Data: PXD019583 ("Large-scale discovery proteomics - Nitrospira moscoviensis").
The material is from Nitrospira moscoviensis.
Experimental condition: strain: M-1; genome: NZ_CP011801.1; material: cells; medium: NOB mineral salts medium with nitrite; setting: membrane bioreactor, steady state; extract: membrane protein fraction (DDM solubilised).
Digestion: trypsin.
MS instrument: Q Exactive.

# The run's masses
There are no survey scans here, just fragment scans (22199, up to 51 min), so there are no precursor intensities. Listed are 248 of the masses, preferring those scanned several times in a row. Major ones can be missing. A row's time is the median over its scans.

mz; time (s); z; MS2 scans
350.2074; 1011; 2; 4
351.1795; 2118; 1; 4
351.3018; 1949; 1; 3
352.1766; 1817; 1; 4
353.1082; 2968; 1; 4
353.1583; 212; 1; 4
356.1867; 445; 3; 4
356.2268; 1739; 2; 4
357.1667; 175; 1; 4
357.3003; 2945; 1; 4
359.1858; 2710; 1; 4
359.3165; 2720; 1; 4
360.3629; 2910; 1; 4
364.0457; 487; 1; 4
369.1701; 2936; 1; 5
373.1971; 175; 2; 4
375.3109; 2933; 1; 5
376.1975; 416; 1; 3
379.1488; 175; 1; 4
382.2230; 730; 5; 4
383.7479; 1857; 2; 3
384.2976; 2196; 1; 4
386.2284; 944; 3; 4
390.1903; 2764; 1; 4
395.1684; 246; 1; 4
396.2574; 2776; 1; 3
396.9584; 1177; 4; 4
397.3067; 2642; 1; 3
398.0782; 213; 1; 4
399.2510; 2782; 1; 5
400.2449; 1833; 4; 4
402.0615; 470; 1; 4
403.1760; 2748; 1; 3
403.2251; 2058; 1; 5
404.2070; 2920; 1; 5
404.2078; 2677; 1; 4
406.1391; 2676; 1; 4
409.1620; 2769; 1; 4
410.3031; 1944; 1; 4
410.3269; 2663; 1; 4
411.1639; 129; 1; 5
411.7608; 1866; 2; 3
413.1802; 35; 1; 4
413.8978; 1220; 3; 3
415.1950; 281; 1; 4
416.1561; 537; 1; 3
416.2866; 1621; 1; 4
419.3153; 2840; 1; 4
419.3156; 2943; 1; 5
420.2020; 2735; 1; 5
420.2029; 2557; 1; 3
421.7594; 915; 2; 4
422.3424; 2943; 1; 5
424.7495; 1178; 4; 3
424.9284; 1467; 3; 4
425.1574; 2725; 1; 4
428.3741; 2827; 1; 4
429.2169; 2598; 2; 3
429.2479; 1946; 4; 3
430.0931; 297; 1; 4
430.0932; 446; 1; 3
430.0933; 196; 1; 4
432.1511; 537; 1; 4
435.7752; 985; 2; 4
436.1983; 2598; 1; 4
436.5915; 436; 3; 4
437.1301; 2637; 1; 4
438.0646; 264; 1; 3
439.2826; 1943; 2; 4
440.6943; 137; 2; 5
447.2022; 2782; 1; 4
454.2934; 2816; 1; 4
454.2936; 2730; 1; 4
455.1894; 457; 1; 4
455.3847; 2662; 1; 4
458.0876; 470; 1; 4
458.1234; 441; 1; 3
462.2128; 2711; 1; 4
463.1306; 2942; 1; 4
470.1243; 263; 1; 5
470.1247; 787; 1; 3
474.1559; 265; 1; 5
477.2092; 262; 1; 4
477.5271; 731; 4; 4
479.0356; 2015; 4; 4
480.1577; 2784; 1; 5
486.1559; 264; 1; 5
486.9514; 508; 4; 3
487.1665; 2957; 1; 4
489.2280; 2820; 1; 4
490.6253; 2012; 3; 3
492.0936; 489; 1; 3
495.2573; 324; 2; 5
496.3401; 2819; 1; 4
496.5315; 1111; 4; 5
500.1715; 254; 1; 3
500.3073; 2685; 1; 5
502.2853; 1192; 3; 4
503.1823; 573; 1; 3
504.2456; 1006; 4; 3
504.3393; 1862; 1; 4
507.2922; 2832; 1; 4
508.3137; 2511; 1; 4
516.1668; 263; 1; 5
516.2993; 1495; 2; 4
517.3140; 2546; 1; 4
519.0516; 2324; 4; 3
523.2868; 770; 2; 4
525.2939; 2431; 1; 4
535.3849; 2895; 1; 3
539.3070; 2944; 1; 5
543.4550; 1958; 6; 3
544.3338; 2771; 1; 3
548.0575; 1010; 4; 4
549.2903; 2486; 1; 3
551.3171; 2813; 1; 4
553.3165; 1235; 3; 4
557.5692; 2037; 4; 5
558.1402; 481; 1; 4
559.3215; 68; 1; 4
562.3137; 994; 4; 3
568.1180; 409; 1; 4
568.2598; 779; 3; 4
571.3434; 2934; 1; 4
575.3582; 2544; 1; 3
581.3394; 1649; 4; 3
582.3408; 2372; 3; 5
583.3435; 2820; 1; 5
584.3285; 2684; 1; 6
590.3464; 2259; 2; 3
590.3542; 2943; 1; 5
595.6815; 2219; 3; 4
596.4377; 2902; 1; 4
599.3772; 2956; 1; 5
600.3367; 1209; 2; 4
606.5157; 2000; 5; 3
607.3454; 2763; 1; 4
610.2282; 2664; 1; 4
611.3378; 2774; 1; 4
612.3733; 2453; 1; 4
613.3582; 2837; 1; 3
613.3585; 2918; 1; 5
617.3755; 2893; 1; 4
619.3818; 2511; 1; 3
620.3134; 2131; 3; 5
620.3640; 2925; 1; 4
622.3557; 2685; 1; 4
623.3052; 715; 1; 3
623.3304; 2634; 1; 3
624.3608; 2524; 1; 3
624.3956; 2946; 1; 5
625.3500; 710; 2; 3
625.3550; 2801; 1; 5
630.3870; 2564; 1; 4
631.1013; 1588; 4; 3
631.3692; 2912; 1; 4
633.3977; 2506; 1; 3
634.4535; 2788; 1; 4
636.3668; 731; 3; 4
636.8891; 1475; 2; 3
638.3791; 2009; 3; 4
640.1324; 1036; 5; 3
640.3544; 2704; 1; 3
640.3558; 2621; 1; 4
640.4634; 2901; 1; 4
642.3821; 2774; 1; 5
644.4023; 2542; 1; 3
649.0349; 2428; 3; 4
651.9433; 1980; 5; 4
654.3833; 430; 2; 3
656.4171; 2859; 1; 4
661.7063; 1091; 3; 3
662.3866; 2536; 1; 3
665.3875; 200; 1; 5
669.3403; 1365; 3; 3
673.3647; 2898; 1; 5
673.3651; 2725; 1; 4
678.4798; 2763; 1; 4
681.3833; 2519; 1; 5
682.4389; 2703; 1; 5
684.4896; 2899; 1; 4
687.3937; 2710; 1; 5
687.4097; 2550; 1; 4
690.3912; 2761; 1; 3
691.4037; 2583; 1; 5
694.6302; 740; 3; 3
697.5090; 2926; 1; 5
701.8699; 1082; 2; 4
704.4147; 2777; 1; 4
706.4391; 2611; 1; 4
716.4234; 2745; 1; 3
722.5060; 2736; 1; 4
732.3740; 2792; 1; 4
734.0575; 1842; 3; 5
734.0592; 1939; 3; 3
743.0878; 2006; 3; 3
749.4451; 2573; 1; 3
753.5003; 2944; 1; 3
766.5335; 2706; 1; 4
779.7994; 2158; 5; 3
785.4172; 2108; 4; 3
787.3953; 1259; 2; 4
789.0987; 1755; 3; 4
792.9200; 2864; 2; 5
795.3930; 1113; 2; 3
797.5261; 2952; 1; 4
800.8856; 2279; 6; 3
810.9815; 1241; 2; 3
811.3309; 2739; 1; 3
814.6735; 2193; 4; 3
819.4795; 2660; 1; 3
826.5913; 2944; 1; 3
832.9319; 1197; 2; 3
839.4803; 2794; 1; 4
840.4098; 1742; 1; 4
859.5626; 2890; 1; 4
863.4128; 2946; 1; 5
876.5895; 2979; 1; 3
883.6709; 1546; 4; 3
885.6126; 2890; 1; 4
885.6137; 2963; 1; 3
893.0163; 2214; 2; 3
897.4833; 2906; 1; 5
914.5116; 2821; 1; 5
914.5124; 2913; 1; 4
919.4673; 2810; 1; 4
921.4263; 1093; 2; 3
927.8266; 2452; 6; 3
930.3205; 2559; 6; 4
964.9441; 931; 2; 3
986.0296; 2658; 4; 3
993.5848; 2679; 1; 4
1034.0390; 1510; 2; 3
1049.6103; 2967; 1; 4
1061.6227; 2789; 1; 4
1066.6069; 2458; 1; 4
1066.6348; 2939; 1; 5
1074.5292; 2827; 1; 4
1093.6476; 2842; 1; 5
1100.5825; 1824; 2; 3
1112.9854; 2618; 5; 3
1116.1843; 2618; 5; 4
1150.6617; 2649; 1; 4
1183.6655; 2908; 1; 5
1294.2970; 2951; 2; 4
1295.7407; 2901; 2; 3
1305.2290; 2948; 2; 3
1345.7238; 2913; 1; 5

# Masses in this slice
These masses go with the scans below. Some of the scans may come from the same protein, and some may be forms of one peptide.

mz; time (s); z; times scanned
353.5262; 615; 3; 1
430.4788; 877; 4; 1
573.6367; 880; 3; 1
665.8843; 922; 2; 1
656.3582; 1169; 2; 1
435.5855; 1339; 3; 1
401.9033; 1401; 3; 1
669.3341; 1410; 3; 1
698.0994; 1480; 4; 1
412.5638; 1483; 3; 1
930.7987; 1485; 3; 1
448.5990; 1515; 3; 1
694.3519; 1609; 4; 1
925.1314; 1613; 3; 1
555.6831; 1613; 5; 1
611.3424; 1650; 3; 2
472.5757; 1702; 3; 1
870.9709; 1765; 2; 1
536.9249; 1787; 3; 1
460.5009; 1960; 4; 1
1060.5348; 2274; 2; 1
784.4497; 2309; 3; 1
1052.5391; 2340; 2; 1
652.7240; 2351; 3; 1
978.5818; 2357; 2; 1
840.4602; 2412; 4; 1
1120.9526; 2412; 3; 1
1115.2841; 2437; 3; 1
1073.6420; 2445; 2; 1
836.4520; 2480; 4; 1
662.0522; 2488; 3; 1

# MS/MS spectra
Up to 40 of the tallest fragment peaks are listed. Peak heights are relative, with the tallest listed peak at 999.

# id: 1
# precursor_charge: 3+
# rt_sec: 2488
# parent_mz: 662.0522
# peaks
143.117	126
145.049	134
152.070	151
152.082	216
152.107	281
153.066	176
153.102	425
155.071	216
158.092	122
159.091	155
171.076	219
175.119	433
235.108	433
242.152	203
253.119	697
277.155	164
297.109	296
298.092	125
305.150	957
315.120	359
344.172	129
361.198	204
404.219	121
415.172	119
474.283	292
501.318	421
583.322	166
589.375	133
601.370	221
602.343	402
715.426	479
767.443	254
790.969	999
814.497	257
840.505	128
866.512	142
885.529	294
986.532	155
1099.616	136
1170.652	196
Top candidate: (fo)-YLVPSRELLAVLQLWR (confidence 85%)
Source protein: Putative Nitrite oxidoreductase, beta subunit (NITMOv2_4533, A0A0K2GJX9)
Ions assigned:
mz,ion
175.119,y1
361.198,y2
474.283,y3
602.343,y4
715.426,y5
814.497,y6
885.529,y7
790.969,y13 2+
840.505,y14 2+
305.150,b2
404.219,b3
986.532,b8
1099.616,b9
1170.652,b10
158.092,y1-NH3
344.172,y2-NH3
277.155,a2
242.152,LQ internal
583.322,PSREL internal
159.091,Imm-W

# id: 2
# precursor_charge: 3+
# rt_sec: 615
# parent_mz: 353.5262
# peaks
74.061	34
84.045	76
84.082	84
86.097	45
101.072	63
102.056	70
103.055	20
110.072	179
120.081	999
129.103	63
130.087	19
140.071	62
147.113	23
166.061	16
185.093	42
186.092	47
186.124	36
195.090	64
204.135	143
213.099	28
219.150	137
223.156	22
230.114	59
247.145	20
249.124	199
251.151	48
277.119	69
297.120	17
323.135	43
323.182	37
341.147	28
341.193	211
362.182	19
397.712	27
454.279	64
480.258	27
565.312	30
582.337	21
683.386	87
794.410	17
Top candidate: VFETQIHGK (confidence 99%)
Source protein: Putative Nitrite oxidoreductase, beta subunit (NITMOv2_4533, A0A0K2GJX9)
Ions assigned:
mz,ion
147.113,y1
74.061,y1 2+
204.135,y2
341.193,y3
454.279,y4
582.337,y5
683.386,y6
247.145,b2
129.103,y1-H2O
130.087,y1-NH3
186.124,y2-H2O
323.182,y3-H2O
565.312,y5-NH3
397.712,y7-H2O 2+
219.150,a2
195.090,HG internal
223.156,IH-CO internal
230.114,TQ internal
249.124,FE-CO internal
251.151,IH internal
277.119,FE internal
480.258,TQIH internal
84.045,Imm-E-H2O
84.082,Imm-K-NH3
86.097,Imm-L/I
101.072,Imm-Q
102.056,Imm-E
110.072,Imm-H
120.081,Imm-F

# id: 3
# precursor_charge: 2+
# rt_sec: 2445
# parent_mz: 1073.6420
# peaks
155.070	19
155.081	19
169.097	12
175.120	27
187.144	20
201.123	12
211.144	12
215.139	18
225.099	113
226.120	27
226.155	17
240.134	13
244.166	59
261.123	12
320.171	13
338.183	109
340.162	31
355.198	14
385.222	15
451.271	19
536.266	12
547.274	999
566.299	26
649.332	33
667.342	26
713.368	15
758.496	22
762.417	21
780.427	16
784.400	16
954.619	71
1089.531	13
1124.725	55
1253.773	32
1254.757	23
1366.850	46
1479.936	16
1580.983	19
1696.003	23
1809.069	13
Top candidate: SHLLDTILEGLPVPLIFIR (confidence 99%)
Source protein: GmrSD restriction endonucleases N-terminal domain-containing protein (NITMOv2_1306, A0A0K2GA33)
Ions assigned:
mz,ion
175.120,y1
758.496,y6
954.619,y8
1124.725,y10
1253.773,y11
1366.850,y12
1479.936,y13
1580.983,y14
1696.003,y15
225.099,b2
338.183,b3
451.271,b4
566.299,b5
667.342,b6
780.427,b7
320.171,b3-H2O
649.332,b6-H2O
762.417,b7-H2O

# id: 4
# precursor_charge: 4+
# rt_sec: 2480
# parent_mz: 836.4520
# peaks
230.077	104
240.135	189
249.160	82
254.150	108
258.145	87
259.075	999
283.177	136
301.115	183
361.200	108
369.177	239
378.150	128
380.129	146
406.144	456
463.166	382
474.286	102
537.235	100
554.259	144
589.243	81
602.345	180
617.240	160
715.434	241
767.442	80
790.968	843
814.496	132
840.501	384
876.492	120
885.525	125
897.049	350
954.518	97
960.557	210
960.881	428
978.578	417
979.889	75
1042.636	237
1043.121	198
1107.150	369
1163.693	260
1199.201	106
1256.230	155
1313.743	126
Relative to scan 1, the neutral mass is about 1358.64 Da heavier. Shared peaks include that scan's y2, y3, y4, y5, y6, y7, y13 2+ and y14 2+.
Top candidate: QMFGPGVDNAIEKYLVPSRELLAVLQLWR (confidence 90%)
Source protein: Putative Nitrite oxidoreductase, beta subunit (NITMOv2_4533, A0A0K2GJX9)
Ions assigned:
mz,ion
361.200,y2
474.286,y3
602.345,y4
715.434,y5
814.496,y6
885.525,y7
790.968,y13 2+
840.501,y14 2+
897.049,y15 2+
978.578,y16 2+
1042.636,y17 2+
1107.150,y18 2+
1163.693,y19 2+
1199.201,y20 2+
1256.230,y21 2+
1313.743,y22 2+
960.557,y25 3+
230.077,DN internal
240.135,EK-H2O internal
254.150,PGV internal
258.145,EK internal
301.115,DNA internal
369.177,PGVD internal
554.259,PGVDNA internal

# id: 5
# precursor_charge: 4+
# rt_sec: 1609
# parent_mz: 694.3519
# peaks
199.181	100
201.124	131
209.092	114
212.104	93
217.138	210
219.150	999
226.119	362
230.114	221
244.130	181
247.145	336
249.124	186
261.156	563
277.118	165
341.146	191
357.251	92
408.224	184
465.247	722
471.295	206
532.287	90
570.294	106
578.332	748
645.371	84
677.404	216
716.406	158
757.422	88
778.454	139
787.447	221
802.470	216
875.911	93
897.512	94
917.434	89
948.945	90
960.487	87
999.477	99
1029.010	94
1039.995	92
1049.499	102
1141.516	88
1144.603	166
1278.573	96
Top candidate: VFETQIHGKRFEMYNDTVLGFNK picked at isotope +1 (confidence 50%); or VFETQIHGKRFEMYN(deam)DTVLGFNK (confidence 35%)
Source protein: Putative Nitrite oxidoreductase, beta subunit (NITMOv2_4533, A0A0K2GJX9)
Ions assigned, taking the likeliest candidate:
mz,ion
261.156,y2
408.224,y3
465.247,y4
578.332,y5
677.404,y6
778.454,y7
247.145,b2
244.130,y2-NH3
1039.995,b17-H2O 2+
219.150,a2
201.124,TV internal
212.104,TQ-H2O internal
230.114,TQ internal
249.124,FE-CO internal
277.118,FE internal

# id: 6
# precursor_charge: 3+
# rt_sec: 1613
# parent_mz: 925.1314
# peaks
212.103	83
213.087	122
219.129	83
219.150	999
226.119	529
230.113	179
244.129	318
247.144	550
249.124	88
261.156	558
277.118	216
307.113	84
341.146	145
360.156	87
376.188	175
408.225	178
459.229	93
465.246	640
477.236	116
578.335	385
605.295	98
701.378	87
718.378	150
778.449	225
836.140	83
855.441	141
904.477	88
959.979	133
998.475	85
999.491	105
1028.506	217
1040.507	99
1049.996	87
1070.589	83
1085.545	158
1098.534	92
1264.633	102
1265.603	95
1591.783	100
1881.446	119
Top candidate: VFETQIHGKRFEMYNDTVLGFNK (confidence 99%)
Source protein: Putative Nitrite oxidoreductase, beta subunit (NITMOv2_4533, A0A0K2GJX9)
Ions assigned:
mz,ion
261.156,y2
408.225,y3
465.246,y4
578.335,y5
778.449,y7
959.979,y16 2+
1028.506,y17 2+
247.144,b2
376.188,b3
477.236,b4
605.295,b5
718.378,b6
855.441,b7
998.475,b16 2+
1098.534,b18 2+
244.129,y2-NH3
459.229,b4-H2O
219.150,a2
212.103,TQ-H2O internal
230.113,TQ internal
249.124,FE-CO internal
277.118,FE internal

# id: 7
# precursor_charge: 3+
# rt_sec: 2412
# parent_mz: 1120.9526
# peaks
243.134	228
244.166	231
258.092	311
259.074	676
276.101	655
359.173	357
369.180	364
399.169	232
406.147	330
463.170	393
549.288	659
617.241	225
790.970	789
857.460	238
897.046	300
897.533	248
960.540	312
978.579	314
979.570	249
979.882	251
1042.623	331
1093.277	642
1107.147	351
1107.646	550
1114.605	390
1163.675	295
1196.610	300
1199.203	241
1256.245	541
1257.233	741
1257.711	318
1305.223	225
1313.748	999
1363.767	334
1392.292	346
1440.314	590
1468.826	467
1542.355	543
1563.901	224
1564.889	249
Top candidate: QM(ox)FGPGVDNAIEKYLVPSRELLAVLQLWR picked at isotope +2 (confidence 90%)
Source protein: Putative Nitrite oxidoreductase, beta subunit (NITMOv2_4533, A0A0K2GJX9)
Ions assigned:
mz,ion
790.970,y13 2+
897.046,y15 2+
978.579,y16 2+
1042.623,y17 2+
1107.147,y18 2+
1163.675,y19 2+
1199.203,y20 2+
1256.245,y21 2+
1313.748,y22 2+
1440.314,y25 2+
1468.826,y26 2+
1542.355,y27 2+
276.101,b2
1563.901,y13-NH3
1305.223,y22-NH3 2+
258.092,b2-H2O
259.074,b2-NH3
359.173,b3-CH4SO
406.147,b3-NH3
463.170,b4-NH3
617.241,b6-NH3
1114.605,precursor-NH3 3+
243.134,IE internal
369.180,PGVD internal
1107.646,y18 2+ 13C

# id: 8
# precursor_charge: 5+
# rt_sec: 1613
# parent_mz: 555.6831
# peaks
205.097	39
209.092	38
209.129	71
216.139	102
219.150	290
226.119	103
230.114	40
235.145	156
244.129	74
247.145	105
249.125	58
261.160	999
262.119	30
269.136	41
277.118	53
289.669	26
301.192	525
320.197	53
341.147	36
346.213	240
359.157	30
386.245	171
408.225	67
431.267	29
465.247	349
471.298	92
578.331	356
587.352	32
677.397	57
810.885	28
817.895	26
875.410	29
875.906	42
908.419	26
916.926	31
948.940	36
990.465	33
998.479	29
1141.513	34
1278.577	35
Top candidate: VFETQIHGKRFEMYNDTVLGFNK picked at isotope +1 (confidence 90%)
Source protein: Putative Nitrite oxidoreductase, beta subunit (NITMOv2_4533, A0A0K2GJX9)
Ions assigned:
mz,ion
261.160,y2
408.225,y3
465.247,y4
578.331,y5
289.669,y5 2+
677.397,y6
247.145,b2
998.479,b16 2+
244.129,y2-NH3
219.150,a2
205.097,GF internal
230.114,TQ internal
249.125,FE-CO internal
262.119,FN internal
277.118,FE internal
341.147,ETQ-H2O internal
359.157,ETQ internal

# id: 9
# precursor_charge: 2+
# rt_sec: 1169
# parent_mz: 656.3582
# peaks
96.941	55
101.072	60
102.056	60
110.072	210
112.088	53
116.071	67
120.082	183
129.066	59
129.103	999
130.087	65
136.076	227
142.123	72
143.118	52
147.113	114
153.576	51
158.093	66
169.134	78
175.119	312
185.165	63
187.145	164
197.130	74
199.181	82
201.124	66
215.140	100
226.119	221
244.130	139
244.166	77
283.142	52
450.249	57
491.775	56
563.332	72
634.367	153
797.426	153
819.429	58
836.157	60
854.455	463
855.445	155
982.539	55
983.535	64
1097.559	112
Top candidate: LTDKGYALFQR (confidence 99%)
Source protein: Transcriptional regulator, MarR family (NITMOv2_0471, A0A0K2G8K2)
Ions assigned:
mz,ion
175.119,y1
450.249,y3
563.332,y4
634.367,y5
797.426,y6
854.455,y7
982.539,y8
491.775,y8 2+
1097.559,y9
215.140,b2
158.093,y1-NH3
197.130,b2-H2O
187.145,a2
244.130,DK internal
101.072,Imm-Q
112.088,Imm-R-NH3
120.082,Imm-F
136.076,Imm-Y
983.535,y8 13C

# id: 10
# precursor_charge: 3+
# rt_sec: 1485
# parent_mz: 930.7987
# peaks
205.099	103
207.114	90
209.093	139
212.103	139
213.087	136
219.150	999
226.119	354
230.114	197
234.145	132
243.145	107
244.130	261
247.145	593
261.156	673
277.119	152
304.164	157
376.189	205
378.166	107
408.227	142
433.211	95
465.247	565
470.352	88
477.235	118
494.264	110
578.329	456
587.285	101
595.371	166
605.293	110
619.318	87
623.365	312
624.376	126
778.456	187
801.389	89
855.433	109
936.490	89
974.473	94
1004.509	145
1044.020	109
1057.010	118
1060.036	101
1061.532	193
Top candidate: VFETQIHGKRFEM(ox)YNDTVLGFNK picked at isotope +1 (confidence 95%)
Source protein: Putative Nitrite oxidoreductase, beta subunit (NITMOv2_4533, A0A0K2GJX9)
Ions assigned:
mz,ion
261.156,y2
408.227,y3
465.247,y4
578.329,y5
778.456,y7
247.145,b2
376.189,b3
477.235,b4
605.293,b5
855.433,b7
1057.010,b17 2+
243.145,y2-H2O
244.130,y2-NH3
587.285,b5-H2O
801.389,b13-H2O 2+
219.150,a2
205.099,GF internal
212.103,TQ-H2O internal
230.114,TQ internal
277.119,FE internal
378.166,FET internal

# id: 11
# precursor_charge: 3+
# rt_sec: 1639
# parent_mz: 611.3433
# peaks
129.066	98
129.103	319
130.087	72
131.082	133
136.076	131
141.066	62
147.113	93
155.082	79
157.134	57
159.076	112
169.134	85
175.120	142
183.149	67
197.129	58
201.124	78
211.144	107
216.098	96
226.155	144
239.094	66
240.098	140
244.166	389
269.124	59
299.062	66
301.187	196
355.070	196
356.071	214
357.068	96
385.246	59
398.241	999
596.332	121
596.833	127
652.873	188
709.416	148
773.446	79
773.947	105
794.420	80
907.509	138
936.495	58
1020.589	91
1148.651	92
Top candidate: ASQQIIFRYDVIPGPK (confidence 99%)
Source protein: Putative Nitrite oxidoreductase, beta subunit (NITMOv2_4533, A0A0K2GJX9)
Ions assigned:
mz,ion
147.113,y1
244.166,y2
301.187,y3
398.241,y4
596.332,y10 2+
652.873,y11 2+
709.416,y12 2+
773.446,y13 2+
159.076,b2
129.103,y1-H2O
130.087,y1-NH3
226.155,y2-H2O
141.066,b2-H2O
269.124,b3-H2O
131.082,a2
155.082,PG internal
183.149,IP-CO internal
211.144,IP internal
216.098,SQ internal
136.076,Imm-Y
596.833,y10 2+ 13C
773.947,y13 2+ 13C

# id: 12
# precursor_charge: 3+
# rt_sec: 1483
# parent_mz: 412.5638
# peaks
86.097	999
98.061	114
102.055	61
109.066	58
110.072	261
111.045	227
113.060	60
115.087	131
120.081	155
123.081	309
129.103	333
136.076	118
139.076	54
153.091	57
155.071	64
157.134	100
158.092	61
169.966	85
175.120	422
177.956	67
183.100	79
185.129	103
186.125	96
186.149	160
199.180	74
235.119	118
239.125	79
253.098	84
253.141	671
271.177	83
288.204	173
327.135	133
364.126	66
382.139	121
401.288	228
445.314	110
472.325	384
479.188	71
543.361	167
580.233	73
Top candidate: TPHDELAALLR (confidence 99%)
Source protein: Regulator of SigK (NITMOv2_2458, A0A0K2GD38)
Ions assigned:
mz,ion
175.120,y1
288.204,y2
401.288,y3
472.325,y4
543.361,y5
580.233,b5
158.092,y1-NH3
271.177,y2-NH3
157.134,LA-CO internal
185.129,LA internal
235.119,PH internal
364.126,HDE-H2O internal
382.139,HDE internal
479.188,PHDE internal
86.097,Imm-L/I
102.055,Imm-E
110.072,Imm-H

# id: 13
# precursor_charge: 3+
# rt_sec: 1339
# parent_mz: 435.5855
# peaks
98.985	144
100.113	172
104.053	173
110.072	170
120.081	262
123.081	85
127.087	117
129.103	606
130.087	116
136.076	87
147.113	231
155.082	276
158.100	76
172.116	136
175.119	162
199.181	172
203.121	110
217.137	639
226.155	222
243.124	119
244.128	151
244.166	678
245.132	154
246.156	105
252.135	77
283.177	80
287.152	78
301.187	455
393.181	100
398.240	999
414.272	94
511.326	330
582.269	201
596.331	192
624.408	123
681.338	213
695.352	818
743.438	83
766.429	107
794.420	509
Against scan 11, this peptide measures about 527.27 Da lighter. The peaks in common include scan 11's y1, y2, y3, y4 and y10 2+.
Top candidate: IFRYDVIPGPK (confidence 99%)
Source protein: Putative Nitrite oxidoreductase, beta subunit (NITMOv2_4533, A0A0K2GJX9)
Ions assigned:
mz,ion
147.113,y1
244.166,y2
301.187,y3
398.240,y4
511.326,y5
596.331,y10 2+
695.352,b5
794.420,b6
129.103,y1-H2O
130.087,y1-NH3
226.155,y2-H2O
283.177,y3-H2O
766.429,a6
127.087,PG-CO internal
155.082,PG internal
252.135,PGP internal
582.269,FRYD internal
120.081,Imm-F
136.076,Imm-Y

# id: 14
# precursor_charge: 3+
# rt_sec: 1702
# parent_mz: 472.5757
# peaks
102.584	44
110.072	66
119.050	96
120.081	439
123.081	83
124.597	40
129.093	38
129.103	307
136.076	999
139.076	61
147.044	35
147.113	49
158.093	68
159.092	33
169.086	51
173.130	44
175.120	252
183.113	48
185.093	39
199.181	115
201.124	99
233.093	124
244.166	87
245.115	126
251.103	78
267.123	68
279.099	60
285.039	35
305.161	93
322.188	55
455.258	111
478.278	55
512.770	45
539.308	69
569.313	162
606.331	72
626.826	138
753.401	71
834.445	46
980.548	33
Top candidate: YDLDRFGAGVFR (confidence 99%)
Source protein: NADH-quinone oxidoreductase subunit B (nuoB, A0A0K2G7Q1)
Ions assigned:
mz,ion
175.120,y1
322.188,y2
478.278,y4
606.331,y6
753.401,y7
455.258,y8 2+
512.770,y9 2+
569.313,y10 2+
626.826,y11 2+
279.099,b2
158.093,y1-NH3
305.161,y2-NH3
251.103,a2
120.081,Imm-F
136.076,Imm-Y

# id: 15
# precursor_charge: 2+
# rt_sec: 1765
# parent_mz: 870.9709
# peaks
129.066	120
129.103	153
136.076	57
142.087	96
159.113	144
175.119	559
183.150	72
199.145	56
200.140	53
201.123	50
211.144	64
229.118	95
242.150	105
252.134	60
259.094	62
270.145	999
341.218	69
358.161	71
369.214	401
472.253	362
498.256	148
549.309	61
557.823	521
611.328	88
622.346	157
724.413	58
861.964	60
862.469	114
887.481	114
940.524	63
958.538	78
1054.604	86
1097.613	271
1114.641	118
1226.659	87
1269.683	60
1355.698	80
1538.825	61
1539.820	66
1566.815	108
Top candidate: (fo)-IQVEEPIYIRPAER (confidence 90%)
Source protein: Putative Nitrite oxidoreductase, beta subunit (NITMOv2_4533, A0A0K2GJX9)
Ions assigned:
mz,ion
175.119,y1
472.253,y4
1114.641,y9
557.823,y9 2+
622.346,y10 2+
142.087,b1
270.145,b2
369.214,b3
498.256,b4
1269.683,b10
1566.815,b13
611.328,y5-NH3
724.413,y6-NH3
887.481,y7-NH3
1097.613,y9-NH3
549.309,y9-NH3 2+
1226.659,y10-NH3
1355.698,y11-NH3
252.134,b2-H2O
242.150,a2
341.218,a3
1538.825,a13
861.964,precursor-H2O 2+
183.150,PI-CO internal
201.123,VE-CO internal
211.144,PI internal
229.118,VE internal
259.094,EE internal
358.161,VEE internal
136.076,Imm-Y
862.469,precursor-H2O 2+ 13C
1539.820,a13 13C

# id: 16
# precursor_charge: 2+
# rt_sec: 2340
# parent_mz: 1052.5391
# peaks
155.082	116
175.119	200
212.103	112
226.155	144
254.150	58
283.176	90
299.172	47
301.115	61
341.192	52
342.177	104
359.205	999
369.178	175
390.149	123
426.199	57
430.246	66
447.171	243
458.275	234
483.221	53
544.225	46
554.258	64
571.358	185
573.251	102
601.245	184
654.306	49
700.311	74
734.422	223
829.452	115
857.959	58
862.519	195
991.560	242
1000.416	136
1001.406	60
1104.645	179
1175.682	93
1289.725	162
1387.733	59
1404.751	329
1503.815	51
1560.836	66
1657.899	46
Top candidate: (pyro)-QMFGPGVDNAIEKYLVPSR (confidence 90%)
Source protein: Putative Nitrite oxidoreductase, beta subunit (NITMOv2_4533, A0A0K2GJX9)
Ions assigned:
mz,ion
175.119,y1
359.205,y3
458.275,y4
571.358,y5
734.422,y6
862.519,y7
991.560,y8
1104.645,y9
1175.682,y10
1289.725,y11
1404.751,y12
1503.815,y13
1560.836,y14
1657.899,y15
829.452,y15 2+
857.959,y16 2+
390.149,b3
447.171,b4
544.225,b5
601.245,b6
700.311,b7
1000.416,b10
341.192,y3-H2O
342.177,y3-NH3
1387.733,y12-NH3
573.251,a6
155.082,GP internal
212.103,GPG internal
254.150,PGV internal
299.172,NAI internal
301.115,DNA internal
369.178,PGVD internal
483.221,PGVDN internal
554.258,PGVDNA internal

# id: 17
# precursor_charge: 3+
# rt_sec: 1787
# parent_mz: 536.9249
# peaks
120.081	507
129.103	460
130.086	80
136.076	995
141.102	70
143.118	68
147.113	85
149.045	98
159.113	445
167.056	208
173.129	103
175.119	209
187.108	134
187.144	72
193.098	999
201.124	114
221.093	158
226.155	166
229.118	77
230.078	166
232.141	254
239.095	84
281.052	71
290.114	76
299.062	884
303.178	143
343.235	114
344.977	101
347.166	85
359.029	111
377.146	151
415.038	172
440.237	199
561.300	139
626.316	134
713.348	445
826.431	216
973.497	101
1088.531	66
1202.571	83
Top candidate: GYSVNDFLSWHQR (confidence 99%)
Source protein: GmrSD restriction endonucleases N-terminal domain-containing protein (NITMOv2_1306, A0A0K2GA33)
Ions assigned:
mz,ion
175.119,y1
303.178,y2
440.237,y3
626.316,y4
713.348,y5
826.431,y6
973.497,y7
1088.531,y8
1202.571,y9
221.093,b2
290.114,b3-H2O
193.098,a2
159.113,SV-CO internal
173.129,LS-CO internal
187.108,SV internal
201.124,LS internal
230.078,ND internal
377.146,NDF internal
120.081,Imm-F
136.076,Imm-Y

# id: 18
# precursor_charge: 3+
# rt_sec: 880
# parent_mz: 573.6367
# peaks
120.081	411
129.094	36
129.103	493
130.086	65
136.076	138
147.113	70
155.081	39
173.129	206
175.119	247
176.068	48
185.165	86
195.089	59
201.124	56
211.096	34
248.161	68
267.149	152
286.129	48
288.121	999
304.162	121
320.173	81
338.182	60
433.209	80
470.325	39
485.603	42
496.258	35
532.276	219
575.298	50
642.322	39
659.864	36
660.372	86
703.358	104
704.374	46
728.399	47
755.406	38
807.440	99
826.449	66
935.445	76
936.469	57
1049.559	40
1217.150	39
Top candidate: SLHGM(ox)KLEFKVEER (confidence 99%)
Source protein: Putative dihem cytochrome c (NITMOv2_0741, A0A0K2G990)
Ions assigned:
mz,ion
175.119,y1
304.162,y2
433.209,y3
532.276,y4
660.372,y5
807.440,y6
936.469,y7
1049.559,y8
201.124,b2
338.182,b3
320.173,b3-H2O
173.129,a2
120.081,Imm-F

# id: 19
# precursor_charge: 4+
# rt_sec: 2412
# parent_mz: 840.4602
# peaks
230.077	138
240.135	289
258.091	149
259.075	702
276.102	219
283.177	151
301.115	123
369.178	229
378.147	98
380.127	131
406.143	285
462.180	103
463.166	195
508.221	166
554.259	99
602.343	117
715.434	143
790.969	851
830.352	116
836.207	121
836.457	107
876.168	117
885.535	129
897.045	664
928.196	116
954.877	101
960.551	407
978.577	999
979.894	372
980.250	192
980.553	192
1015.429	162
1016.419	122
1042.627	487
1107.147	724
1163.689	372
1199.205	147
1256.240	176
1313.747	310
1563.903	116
Relative to scan 4, this peptide measures about 16.03 Da heavier. Shared peaks include that scan's y16 2+, y17 2+, y18 2+, y19 2+, y20 2+, y21 2+, y22 2+ and y25 3+.
Top candidate: QM(ox)FGPGVDNAIEKYLVPSRELLAVLQLWR (confidence 99%)
Source protein: Putative Nitrite oxidoreductase, beta subunit (NITMOv2_4533, A0A0K2GJX9)
Ions assigned:
mz,ion
602.343,y4
715.434,y5
885.535,y7
790.969,y13 2+
897.045,y15 2+
978.577,y16 2+
1042.627,y17 2+
1107.147,y18 2+
1163.689,y19 2+
1199.205,y20 2+
1256.240,y21 2+
1313.747,y22 2+
876.168,y22 3+
928.196,y24 3+
960.551,y25 3+
276.102,b2
1563.903,y13-NH3
258.091,b2-H2O
259.075,b2-NH3
406.143,b3-NH3
462.180,b4-H2O
463.166,b4-NH3
830.352,b8-H2O
1015.429,b10-H2O
1016.419,b10-NH3
836.207,precursor-NH3 4+
230.077,DN internal
301.115,DNA internal
369.178,PGVD internal
554.259,PGVDNA internal
836.457,precursor-NH3 4+ 13C

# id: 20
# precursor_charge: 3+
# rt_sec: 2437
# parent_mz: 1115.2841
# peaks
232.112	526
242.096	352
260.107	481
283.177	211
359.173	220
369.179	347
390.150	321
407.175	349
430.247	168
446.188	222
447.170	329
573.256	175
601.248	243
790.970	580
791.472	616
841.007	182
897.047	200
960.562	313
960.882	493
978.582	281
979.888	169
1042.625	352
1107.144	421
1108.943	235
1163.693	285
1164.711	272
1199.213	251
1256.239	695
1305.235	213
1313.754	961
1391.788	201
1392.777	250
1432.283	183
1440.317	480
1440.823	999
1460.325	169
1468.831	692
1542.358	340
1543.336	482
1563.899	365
Top candidate: QMFGPGVDNAIEKYLVPSRELLAVLQLWR picked at isotope +1 (confidence 90%)
Source protein: Putative Nitrite oxidoreductase, beta subunit (NITMOv2_4533, A0A0K2GJX9)
Ions assigned:
mz,ion
790.970,y13 2+
897.047,y15 2+
978.582,y16 2+
1042.625,y17 2+
1107.144,y18 2+
1163.693,y19 2+
1199.213,y20 2+
1256.239,y21 2+
1313.754,y22 2+
1391.788,y24 2+
1440.317,y25 2+
1468.831,y26 2+
1542.358,y27 2+
260.107,b2
407.175,b3
1563.899,y13-NH3
1305.235,y22-NH3 2+
1460.325,y26-NH3 2+
242.096,b2-H2O
390.150,b3-NH3
446.188,b4-H2O
447.170,b4-NH3
601.248,b6-NH3
232.112,a2
1108.943,precursor-H2O 3+
359.173,FGPG internal
369.179,PGVD internal
791.472,y13 2+ 13C
1440.823,y25 2+ 13C

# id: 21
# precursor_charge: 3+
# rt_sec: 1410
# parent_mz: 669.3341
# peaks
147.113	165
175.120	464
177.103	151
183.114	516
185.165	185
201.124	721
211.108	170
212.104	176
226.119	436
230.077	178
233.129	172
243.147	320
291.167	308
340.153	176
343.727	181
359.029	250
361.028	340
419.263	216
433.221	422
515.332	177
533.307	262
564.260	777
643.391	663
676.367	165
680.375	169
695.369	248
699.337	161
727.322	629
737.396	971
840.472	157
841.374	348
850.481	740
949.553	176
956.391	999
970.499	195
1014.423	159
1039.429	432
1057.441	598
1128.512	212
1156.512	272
Top candidate: RFEMYNDTVLGFNKSGK (confidence 99%)
Source protein: Putative Nitrite oxidoreductase, beta subunit (NITMOv2_4533, A0A0K2GJX9)
Ions assigned:
mz,ion
147.113,y1
291.167,y3
419.263,y4
533.307,y5
680.375,y6
737.396,y7
850.481,y8
949.553,y9
433.221,b3
564.260,b4
727.322,b5
841.374,b6
956.391,b7
1057.441,b8
1156.512,b9
1039.429,b8-H2O
1128.512,a9
183.114,TV-H2O internal
201.124,TV internal
230.077,ND internal
243.147,NK internal

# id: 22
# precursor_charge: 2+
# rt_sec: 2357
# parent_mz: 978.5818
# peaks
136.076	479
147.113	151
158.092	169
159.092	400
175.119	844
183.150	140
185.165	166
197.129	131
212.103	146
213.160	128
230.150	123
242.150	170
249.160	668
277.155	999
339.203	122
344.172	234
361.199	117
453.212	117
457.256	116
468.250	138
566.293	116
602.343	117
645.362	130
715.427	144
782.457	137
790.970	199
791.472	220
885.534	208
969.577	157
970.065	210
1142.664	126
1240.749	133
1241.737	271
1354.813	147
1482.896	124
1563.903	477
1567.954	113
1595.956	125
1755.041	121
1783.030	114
Against scan 1, the neutral mass is about 27.99 Da lighter. Recurring here: scan 1's y1, y2, y4, y5, y7 and y13 2+. Shifted by that mass: scan 1's b10 to 1142.664.
Top candidate: YLVPSRELLAVLQLWR (confidence 99%)
Source protein: Putative Nitrite oxidoreductase, beta subunit (NITMOv2_4533, A0A0K2GJX9)
Ions assigned:
mz,ion
175.119,y1
361.199,y2
602.343,y4
715.427,y5
885.534,y7
1240.749,y10
790.970,y13 2+
277.155,b2
1142.664,b10
1241.737,b11
1354.813,b12
1595.956,b14
158.092,y1-NH3
344.172,y2-NH3
457.256,y3-NH3
1563.903,y13-NH3
782.457,y13-NH3 2+
249.160,a2
1567.954,a14
969.577,precursor-H2O 2+
970.065,precursor-NH3 2+
185.165,LV-CO internal
197.129,VP internal
213.160,LV internal
242.150,LQ internal
136.076,Imm-Y
159.092,Imm-W
791.472,y13 2+ 13C

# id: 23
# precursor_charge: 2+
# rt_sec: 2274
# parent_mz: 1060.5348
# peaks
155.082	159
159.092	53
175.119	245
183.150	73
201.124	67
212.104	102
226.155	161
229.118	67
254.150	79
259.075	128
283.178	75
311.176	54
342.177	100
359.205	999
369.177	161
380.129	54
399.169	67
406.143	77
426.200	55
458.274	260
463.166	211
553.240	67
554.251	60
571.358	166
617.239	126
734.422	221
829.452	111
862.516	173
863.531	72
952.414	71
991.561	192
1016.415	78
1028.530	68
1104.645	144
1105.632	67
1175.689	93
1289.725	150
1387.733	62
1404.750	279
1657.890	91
Compared with scan 16, this peptide measures about 15.99 Da heavier. The peaks in common include that scan's y7, y8, y9, y10, y11, y12, y15 and y15 2+. Shifted by that mass: that scan's b3 to 406.143, b4 to 463.166, b6 to 617.239, b10 to 1016.415.
Top candidate: (pyro)-QM(ox)FGPGVDNAIEKYLVPSR (confidence 99%)
Source protein: Putative Nitrite oxidoreductase, beta subunit (NITMOv2_4533, A0A0K2GJX9)
Ions assigned:
mz,ion
175.119,y1
359.205,y3
458.274,y4
571.358,y5
734.422,y6
862.516,y7
991.561,y8
1104.645,y9
1175.689,y10
1289.725,y11
1404.750,y12
1657.890,y15
829.452,y15 2+
259.075,b2
406.143,b3
463.166,b4
617.239,b6
1016.415,b10
342.177,y3-NH3
1387.733,y12-NH3
399.169,b4-CH4SO
553.240,b6-CH4SO
952.414,b10-CH4SO
1028.530,precursor-CH4SO 2+
155.082,GP internal
212.104,GPG internal
254.150,PGV internal
369.177,PGVD internal

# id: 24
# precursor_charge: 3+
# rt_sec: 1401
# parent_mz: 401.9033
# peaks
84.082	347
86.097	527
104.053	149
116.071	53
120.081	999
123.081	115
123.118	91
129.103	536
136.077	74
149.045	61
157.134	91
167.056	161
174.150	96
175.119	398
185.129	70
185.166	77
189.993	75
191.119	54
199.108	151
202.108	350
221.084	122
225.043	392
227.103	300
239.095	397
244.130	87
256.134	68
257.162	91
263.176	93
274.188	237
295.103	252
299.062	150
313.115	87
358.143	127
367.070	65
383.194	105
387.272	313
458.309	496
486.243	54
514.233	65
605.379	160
Top candidate: LKPEMFALVR (confidence 99%)
Source protein: Putative Cation efflux system protein CzcB (NITMOv2_3909, A0A0K2GH59)
Ions assigned:
mz,ion
175.119,y1
274.188,y2
387.272,y3
458.309,y4
605.379,y5
257.162,y2-NH3
157.134,AL-CO internal
185.129,AL internal
199.108,PE-CO internal
227.103,PE internal
358.143,PEM internal
84.082,Imm-K-NH3
86.097,Imm-L/I
104.053,Imm-M
120.081,Imm-F

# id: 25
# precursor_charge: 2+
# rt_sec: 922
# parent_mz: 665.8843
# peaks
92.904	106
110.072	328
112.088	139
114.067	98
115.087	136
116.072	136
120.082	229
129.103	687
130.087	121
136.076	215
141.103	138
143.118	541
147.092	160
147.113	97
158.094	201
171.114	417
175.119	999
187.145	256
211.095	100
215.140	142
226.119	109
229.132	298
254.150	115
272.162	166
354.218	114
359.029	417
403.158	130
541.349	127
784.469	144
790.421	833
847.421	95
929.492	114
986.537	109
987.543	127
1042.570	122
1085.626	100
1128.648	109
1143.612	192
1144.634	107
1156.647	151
Top candidate: AVTLRPNYAVAR (confidence 99%)
Source protein: Uncharacterized protein (NITMOv2_0210, A0A0K2G711)
Ions assigned:
mz,ion
175.119,y1
790.421,y7
171.114,b2
272.162,b3
541.349,b5
986.537,b9
1085.626,b10
1156.647,b11
158.094,y1-NH3
229.132,y2-NH3
929.492,y8-NH3
1042.570,y9-NH3
1143.612,y10-NH3
254.150,b3-H2O
143.118,a2
187.145,TL-CO internal
215.140,TL internal
112.088,Imm-R-NH3
136.076,Imm-Y
987.543,b9 13C

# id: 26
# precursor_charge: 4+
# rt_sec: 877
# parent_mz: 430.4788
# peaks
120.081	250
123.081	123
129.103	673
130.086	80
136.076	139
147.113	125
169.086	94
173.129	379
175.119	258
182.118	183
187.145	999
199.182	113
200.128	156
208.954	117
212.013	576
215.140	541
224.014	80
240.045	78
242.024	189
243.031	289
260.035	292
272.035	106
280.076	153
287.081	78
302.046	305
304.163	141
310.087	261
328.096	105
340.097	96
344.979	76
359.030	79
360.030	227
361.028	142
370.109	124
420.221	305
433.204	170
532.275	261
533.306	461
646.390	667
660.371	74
Same neutral mass as scan 18, at another charge and at about the same time. Recurring here: scan 18's y1, y2, y3, y4 and y5.
Top candidate: SLHGM(ox)KLEFKVEER (confidence 90%)
Source protein: Putative dihem cytochrome c (NITMOv2_0741, A0A0K2G990)
Ions assigned:
mz,ion
175.119,y1
304.163,y2
433.204,y3
532.275,y4
660.371,y5
173.129,a2
120.081,Imm-F

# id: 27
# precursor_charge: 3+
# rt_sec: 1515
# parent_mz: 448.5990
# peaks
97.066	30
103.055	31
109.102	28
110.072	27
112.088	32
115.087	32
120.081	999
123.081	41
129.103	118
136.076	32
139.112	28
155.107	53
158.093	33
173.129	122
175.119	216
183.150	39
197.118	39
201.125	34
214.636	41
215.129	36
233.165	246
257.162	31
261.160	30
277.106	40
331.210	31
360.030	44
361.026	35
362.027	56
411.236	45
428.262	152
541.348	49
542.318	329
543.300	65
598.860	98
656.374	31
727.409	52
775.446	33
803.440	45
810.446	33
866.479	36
Top candidate: FLSLRGEIPGVR (confidence 99%)
Source protein: 30S ribosomal protein S14 type Z (rpsZ, A0A0K2GAL3)
Ions assigned:
mz,ion
175.119,y1
331.210,y3
428.262,y4
214.636,y4 2+
541.348,y5
727.409,y7
542.318,y10 2+
598.860,y11 2+
261.160,b2
803.440,b7
158.093,y1-NH3
257.162,y2-NH3
411.236,y4-NH3
866.479,y8-NH3
233.165,a2
775.446,a7
173.129,LS-CO internal
201.125,LS internal
112.088,Imm-R-NH3
120.081,Imm-F

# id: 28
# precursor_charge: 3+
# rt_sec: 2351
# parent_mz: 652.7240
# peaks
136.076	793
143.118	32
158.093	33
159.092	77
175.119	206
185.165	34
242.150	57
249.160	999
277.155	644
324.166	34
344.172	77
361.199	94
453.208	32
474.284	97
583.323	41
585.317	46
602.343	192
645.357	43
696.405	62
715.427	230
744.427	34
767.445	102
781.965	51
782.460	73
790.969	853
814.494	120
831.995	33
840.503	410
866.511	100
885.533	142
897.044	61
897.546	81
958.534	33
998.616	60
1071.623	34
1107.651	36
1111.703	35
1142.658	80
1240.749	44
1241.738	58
The same neutral mass as scan 22, at another charge and at about the same time. Recurring here: that scan's b11, y1, y2, y4, y5, y7, y10 and y13 2+.
Top candidate: YLVPSRELLAVLQLWR (confidence 99%)
Source protein: Putative Nitrite oxidoreductase, beta subunit (NITMOv2_4533, A0A0K2GJX9)
Ions assigned:
mz,ion
175.119,y1
361.199,y2
474.284,y3
602.343,y4
715.427,y5
814.494,y6
885.533,y7
998.616,y8
1111.703,y9
1240.749,y10
790.969,y13 2+
840.503,y14 2+
897.044,y15 2+
277.155,b2
958.534,b8
1071.623,b9
1142.658,b10
1241.738,b11
158.093,y1-NH3
344.172,y2-NH3
585.317,y4-NH3
781.965,y13-H2O 2+
782.460,y13-NH3 2+
831.995,y14-NH3 2+
249.160,a2
242.150,LQ internal
583.323,PSREL internal
696.405,PSRELL internal
136.076,Imm-Y
159.092,Imm-W
897.546,y15 2+ 13C

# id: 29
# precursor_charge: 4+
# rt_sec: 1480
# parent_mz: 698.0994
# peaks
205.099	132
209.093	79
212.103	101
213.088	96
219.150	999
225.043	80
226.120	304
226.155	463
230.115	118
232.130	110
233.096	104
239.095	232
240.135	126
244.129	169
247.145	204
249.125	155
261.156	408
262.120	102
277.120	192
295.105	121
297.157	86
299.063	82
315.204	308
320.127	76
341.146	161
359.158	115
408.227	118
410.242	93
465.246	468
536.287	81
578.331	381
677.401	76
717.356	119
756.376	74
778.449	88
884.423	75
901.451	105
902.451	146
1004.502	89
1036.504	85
Against scan 6, the neutral mass is about 16.00 Da heavier. Recurring here: scan 6's b2, y2, y3, y4, y5 and y7. Moved by the same mass, divided by the ion's charge: that scan's y17 2+ to 1036.504.
Top candidate: VFETQIHGKRFEM(ox)YNDTVLGFNK (confidence 90%)
Source protein: Putative Nitrite oxidoreductase, beta subunit (NITMOv2_4533, A0A0K2GJX9)
Ions assigned:
mz,ion
261.156,y2
408.227,y3
465.246,y4
578.331,y5
677.401,y6
778.449,y7
1036.504,y17 2+
247.145,b2
244.129,y2-NH3
1004.502,y17-CH4SO 2+
219.150,a2
205.099,GF internal
212.103,TQ-H2O internal
230.115,TQ internal
249.125,FE-CO internal
262.120,FN internal
277.120,FE internal
341.146,ETQ-H2O internal
359.158,ETQ internal

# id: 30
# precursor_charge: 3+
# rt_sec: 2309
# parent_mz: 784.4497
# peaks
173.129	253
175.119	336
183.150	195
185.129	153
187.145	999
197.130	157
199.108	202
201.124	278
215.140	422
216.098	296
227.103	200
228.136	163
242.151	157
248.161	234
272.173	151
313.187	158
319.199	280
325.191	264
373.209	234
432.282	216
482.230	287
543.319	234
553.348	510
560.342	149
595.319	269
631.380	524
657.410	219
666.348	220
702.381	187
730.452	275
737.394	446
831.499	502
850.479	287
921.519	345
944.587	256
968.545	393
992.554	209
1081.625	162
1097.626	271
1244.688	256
Top candidate: TLSQLKPSLEFYLTVAQLATK (confidence 99%)
Source protein: Uncharacterized protein (NITMOv2_0210, A0A0K2G711)
Ions assigned:
mz,ion
248.161,y2
319.199,y3
432.282,y4
560.342,y5
631.380,y6
730.452,y7
831.499,y8
944.587,y9
215.140,b2
543.319,b5
1097.626,b10
1244.688,b11
197.130,b2-H2O
187.145,a2
173.129,LS-CO internal
185.129,LA internal
201.124,LS internal
216.098,SQ internal
242.151,QL internal
313.187,KPS internal

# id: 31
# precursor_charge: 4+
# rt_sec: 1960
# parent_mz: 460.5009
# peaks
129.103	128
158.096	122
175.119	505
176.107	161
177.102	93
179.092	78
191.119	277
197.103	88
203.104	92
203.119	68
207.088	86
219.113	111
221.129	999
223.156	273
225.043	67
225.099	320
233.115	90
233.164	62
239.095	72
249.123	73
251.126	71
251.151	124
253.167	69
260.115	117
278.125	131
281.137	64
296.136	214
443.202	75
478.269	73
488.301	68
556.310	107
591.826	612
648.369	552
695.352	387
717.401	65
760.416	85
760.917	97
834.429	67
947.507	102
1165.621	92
Top candidate: TFASHIAFLRPFFER (confidence 99%)
Source protein: Transcriptional regulator, MarR family (NITMOv2_0471, A0A0K2G8K2)
Ions assigned:
mz,ion
175.119,y1
695.352,y5
556.310,y8 2+
591.826,y9 2+
648.369,y10 2+
478.269,y11 3+
760.416,y12 2+
249.123,b2
834.429,y6-NH3
947.507,y7-NH3
1165.621,y9-NH3
221.129,a2
191.119,FA-CO internal
197.103,SH-CO internal
207.088,SH-H2O internal
219.113,FA internal
223.156,HI-CO internal
225.099,SH internal
251.151,HI internal
278.125,ASH-H2O internal
296.136,ASH internal
443.202,FASH internal
488.301,AFLR internal
760.917,y12 2+ 13C

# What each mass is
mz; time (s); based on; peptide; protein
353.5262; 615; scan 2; VFETQIHGK; Putative Nitrite oxidoreductase, beta subunit (A0A0K2GJX9)
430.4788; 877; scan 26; SLHGM(ox)KLEFKVEER; Putative dihem cytochrome c (A0A0K2G990)
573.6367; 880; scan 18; SLHGM(ox)KLEFKVEER; Putative dihem cytochrome c (A0A0K2G990)
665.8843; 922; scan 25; AVTLRPNYAVAR; Uncharacterized protein (A0A0K2G711)
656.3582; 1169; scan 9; LTDKGYALFQR; Transcriptional regulator, MarR family (A0A0K2G8K2)
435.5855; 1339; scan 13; IFRYDVIPGPK; Putative Nitrite oxidoreductase, beta subunit (A0A0K2GJX9)
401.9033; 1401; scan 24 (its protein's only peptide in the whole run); LKPEMFALVR; Putative Cation efflux system protein CzcB (A0A0K2GH59) (rests on one peptide)
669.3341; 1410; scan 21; RFEMYNDTVLGFNKSGK; Putative Nitrite oxidoreductase, beta subunit (A0A0K2GJX9)
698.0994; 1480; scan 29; VFETQIHGKRFEM(ox)YNDTVLGFNK; Putative Nitrite oxidoreductase, beta subunit (A0A0K2GJX9)
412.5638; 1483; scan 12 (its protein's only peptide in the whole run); TPHDELAALLR; Regulator of SigK (A0A0K2GD38) (rests on one peptide)
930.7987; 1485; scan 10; VFETQIHGKRFEM(ox)YNDTVLGFNK picked at isotope +1; Putative Nitrite oxidoreductase, beta subunit (A0A0K2GJX9)
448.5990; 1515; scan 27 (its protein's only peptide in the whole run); FLSLRGEIPGVR; rpsZ (rests on one peptide)
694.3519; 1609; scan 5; VFETQIHGKRFEMYNDTVLGFNK picked at isotope +1 (uncertain); Putative Nitrite oxidoreductase, beta subunit (A0A0K2GJX9)
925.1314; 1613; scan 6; VFETQIHGKRFEMYNDTVLGFNK; Putative Nitrite oxidoreductase, beta subunit (A0A0K2GJX9)
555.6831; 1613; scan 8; VFETQIHGKRFEMYNDTVLGFNK picked at isotope +1; Putative Nitrite oxidoreductase, beta subunit (A0A0K2GJX9)
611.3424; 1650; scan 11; ASQQIIFRYDVIPGPK; Putative Nitrite oxidoreductase, beta subunit (A0A0K2GJX9)
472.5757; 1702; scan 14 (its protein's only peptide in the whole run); YDLDRFGAGVFR; nuoB (rests on one peptide)
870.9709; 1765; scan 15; (fo)-IQVEEPIYIRPAER; Putative Nitrite oxidoreductase, beta subunit (A0A0K2GJX9)
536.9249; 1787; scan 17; GYSVNDFLSWHQR; GmrSD restriction endonucleases N-terminal domain-containing protein (A0A0K2GA33)
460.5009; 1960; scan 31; TFASHIAFLRPFFER; Transcriptional regulator, MarR family (A0A0K2G8K2)
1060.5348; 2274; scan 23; (pyro)-QM(ox)FGPGVDNAIEKYLVPSR; Putative Nitrite oxidoreductase, beta subunit (A0A0K2GJX9)
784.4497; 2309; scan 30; TLSQLKPSLEFYLTVAQLATK; Uncharacterized protein (A0A0K2G711)
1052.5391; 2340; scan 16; (pyro)-QMFGPGVDNAIEKYLVPSR; Putative Nitrite oxidoreductase, beta subunit (A0A0K2GJX9)
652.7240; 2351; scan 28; YLVPSRELLAVLQLWR; Putative Nitrite oxidoreductase, beta subunit (A0A0K2GJX9)
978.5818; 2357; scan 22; YLVPSRELLAVLQLWR; Putative Nitrite oxidoreductase, beta subunit (A0A0K2GJX9)
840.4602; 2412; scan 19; QM(ox)FGPGVDNAIEKYLVPSRELLAVLQLWR; Putative Nitrite oxidoreductase, beta subunit (A0A0K2GJX9)
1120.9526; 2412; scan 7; QM(ox)FGPGVDNAIEKYLVPSRELLAVLQLWR picked at isotope +2; Putative Nitrite oxidoreductase, beta subunit (A0A0K2GJX9)
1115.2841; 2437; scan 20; QMFGPGVDNAIEKYLVPSRELLAVLQLWR picked at isotope +1; Putative Nitrite oxidoreductase, beta subunit (A0A0K2GJX9)
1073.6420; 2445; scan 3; SHLLDTILEGLPVPLIFIR; GmrSD restriction endonucleases N-terminal domain-containing protein (A0A0K2GA33)
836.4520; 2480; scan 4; QMFGPGVDNAIEKYLVPSRELLAVLQLWR; Putative Nitrite oxidoreductase, beta subunit (A0A0K2GJX9)
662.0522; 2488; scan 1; (fo)-YLVPSRELLAVLQLWR; Putative Nitrite oxidoreductase, beta subunit (A0A0K2GJX9)

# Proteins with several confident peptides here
- Scans 1, 2, 4, 5, 6, 7, 8, 10, 11, 13, 15, 16, 19, 20, 21, 22, 23, 28 and 29: 9 peptides of Putative Nitrite oxidoreductase, beta subunit (NITMOv2_4533, A0A0K2GJX9). These scans cover residues 337-407 and 412-425 of its 429 residues.
- Scans 3 and 17: 2 peptides of GmrSD restriction endonucleases N-terminal domain-containing protein (NITMOv2_1306, A0A0K2GA33). These scans cover residues 8-20 and 41-59 of its 352 residues.
- Scans 9 and 31: 2 peptides of Transcriptional regulator, MarR family (NITMOv2_0471, A0A0K2G8K2). These scans cover residues 100-125 of its 153 residues.
- Scans 25 and 30: 2 peptides of Uncharacterized protein (NITMOv2_0210, A0A0K2G711). These scans cover residues 119-139 and 322-333 of its 381 residues.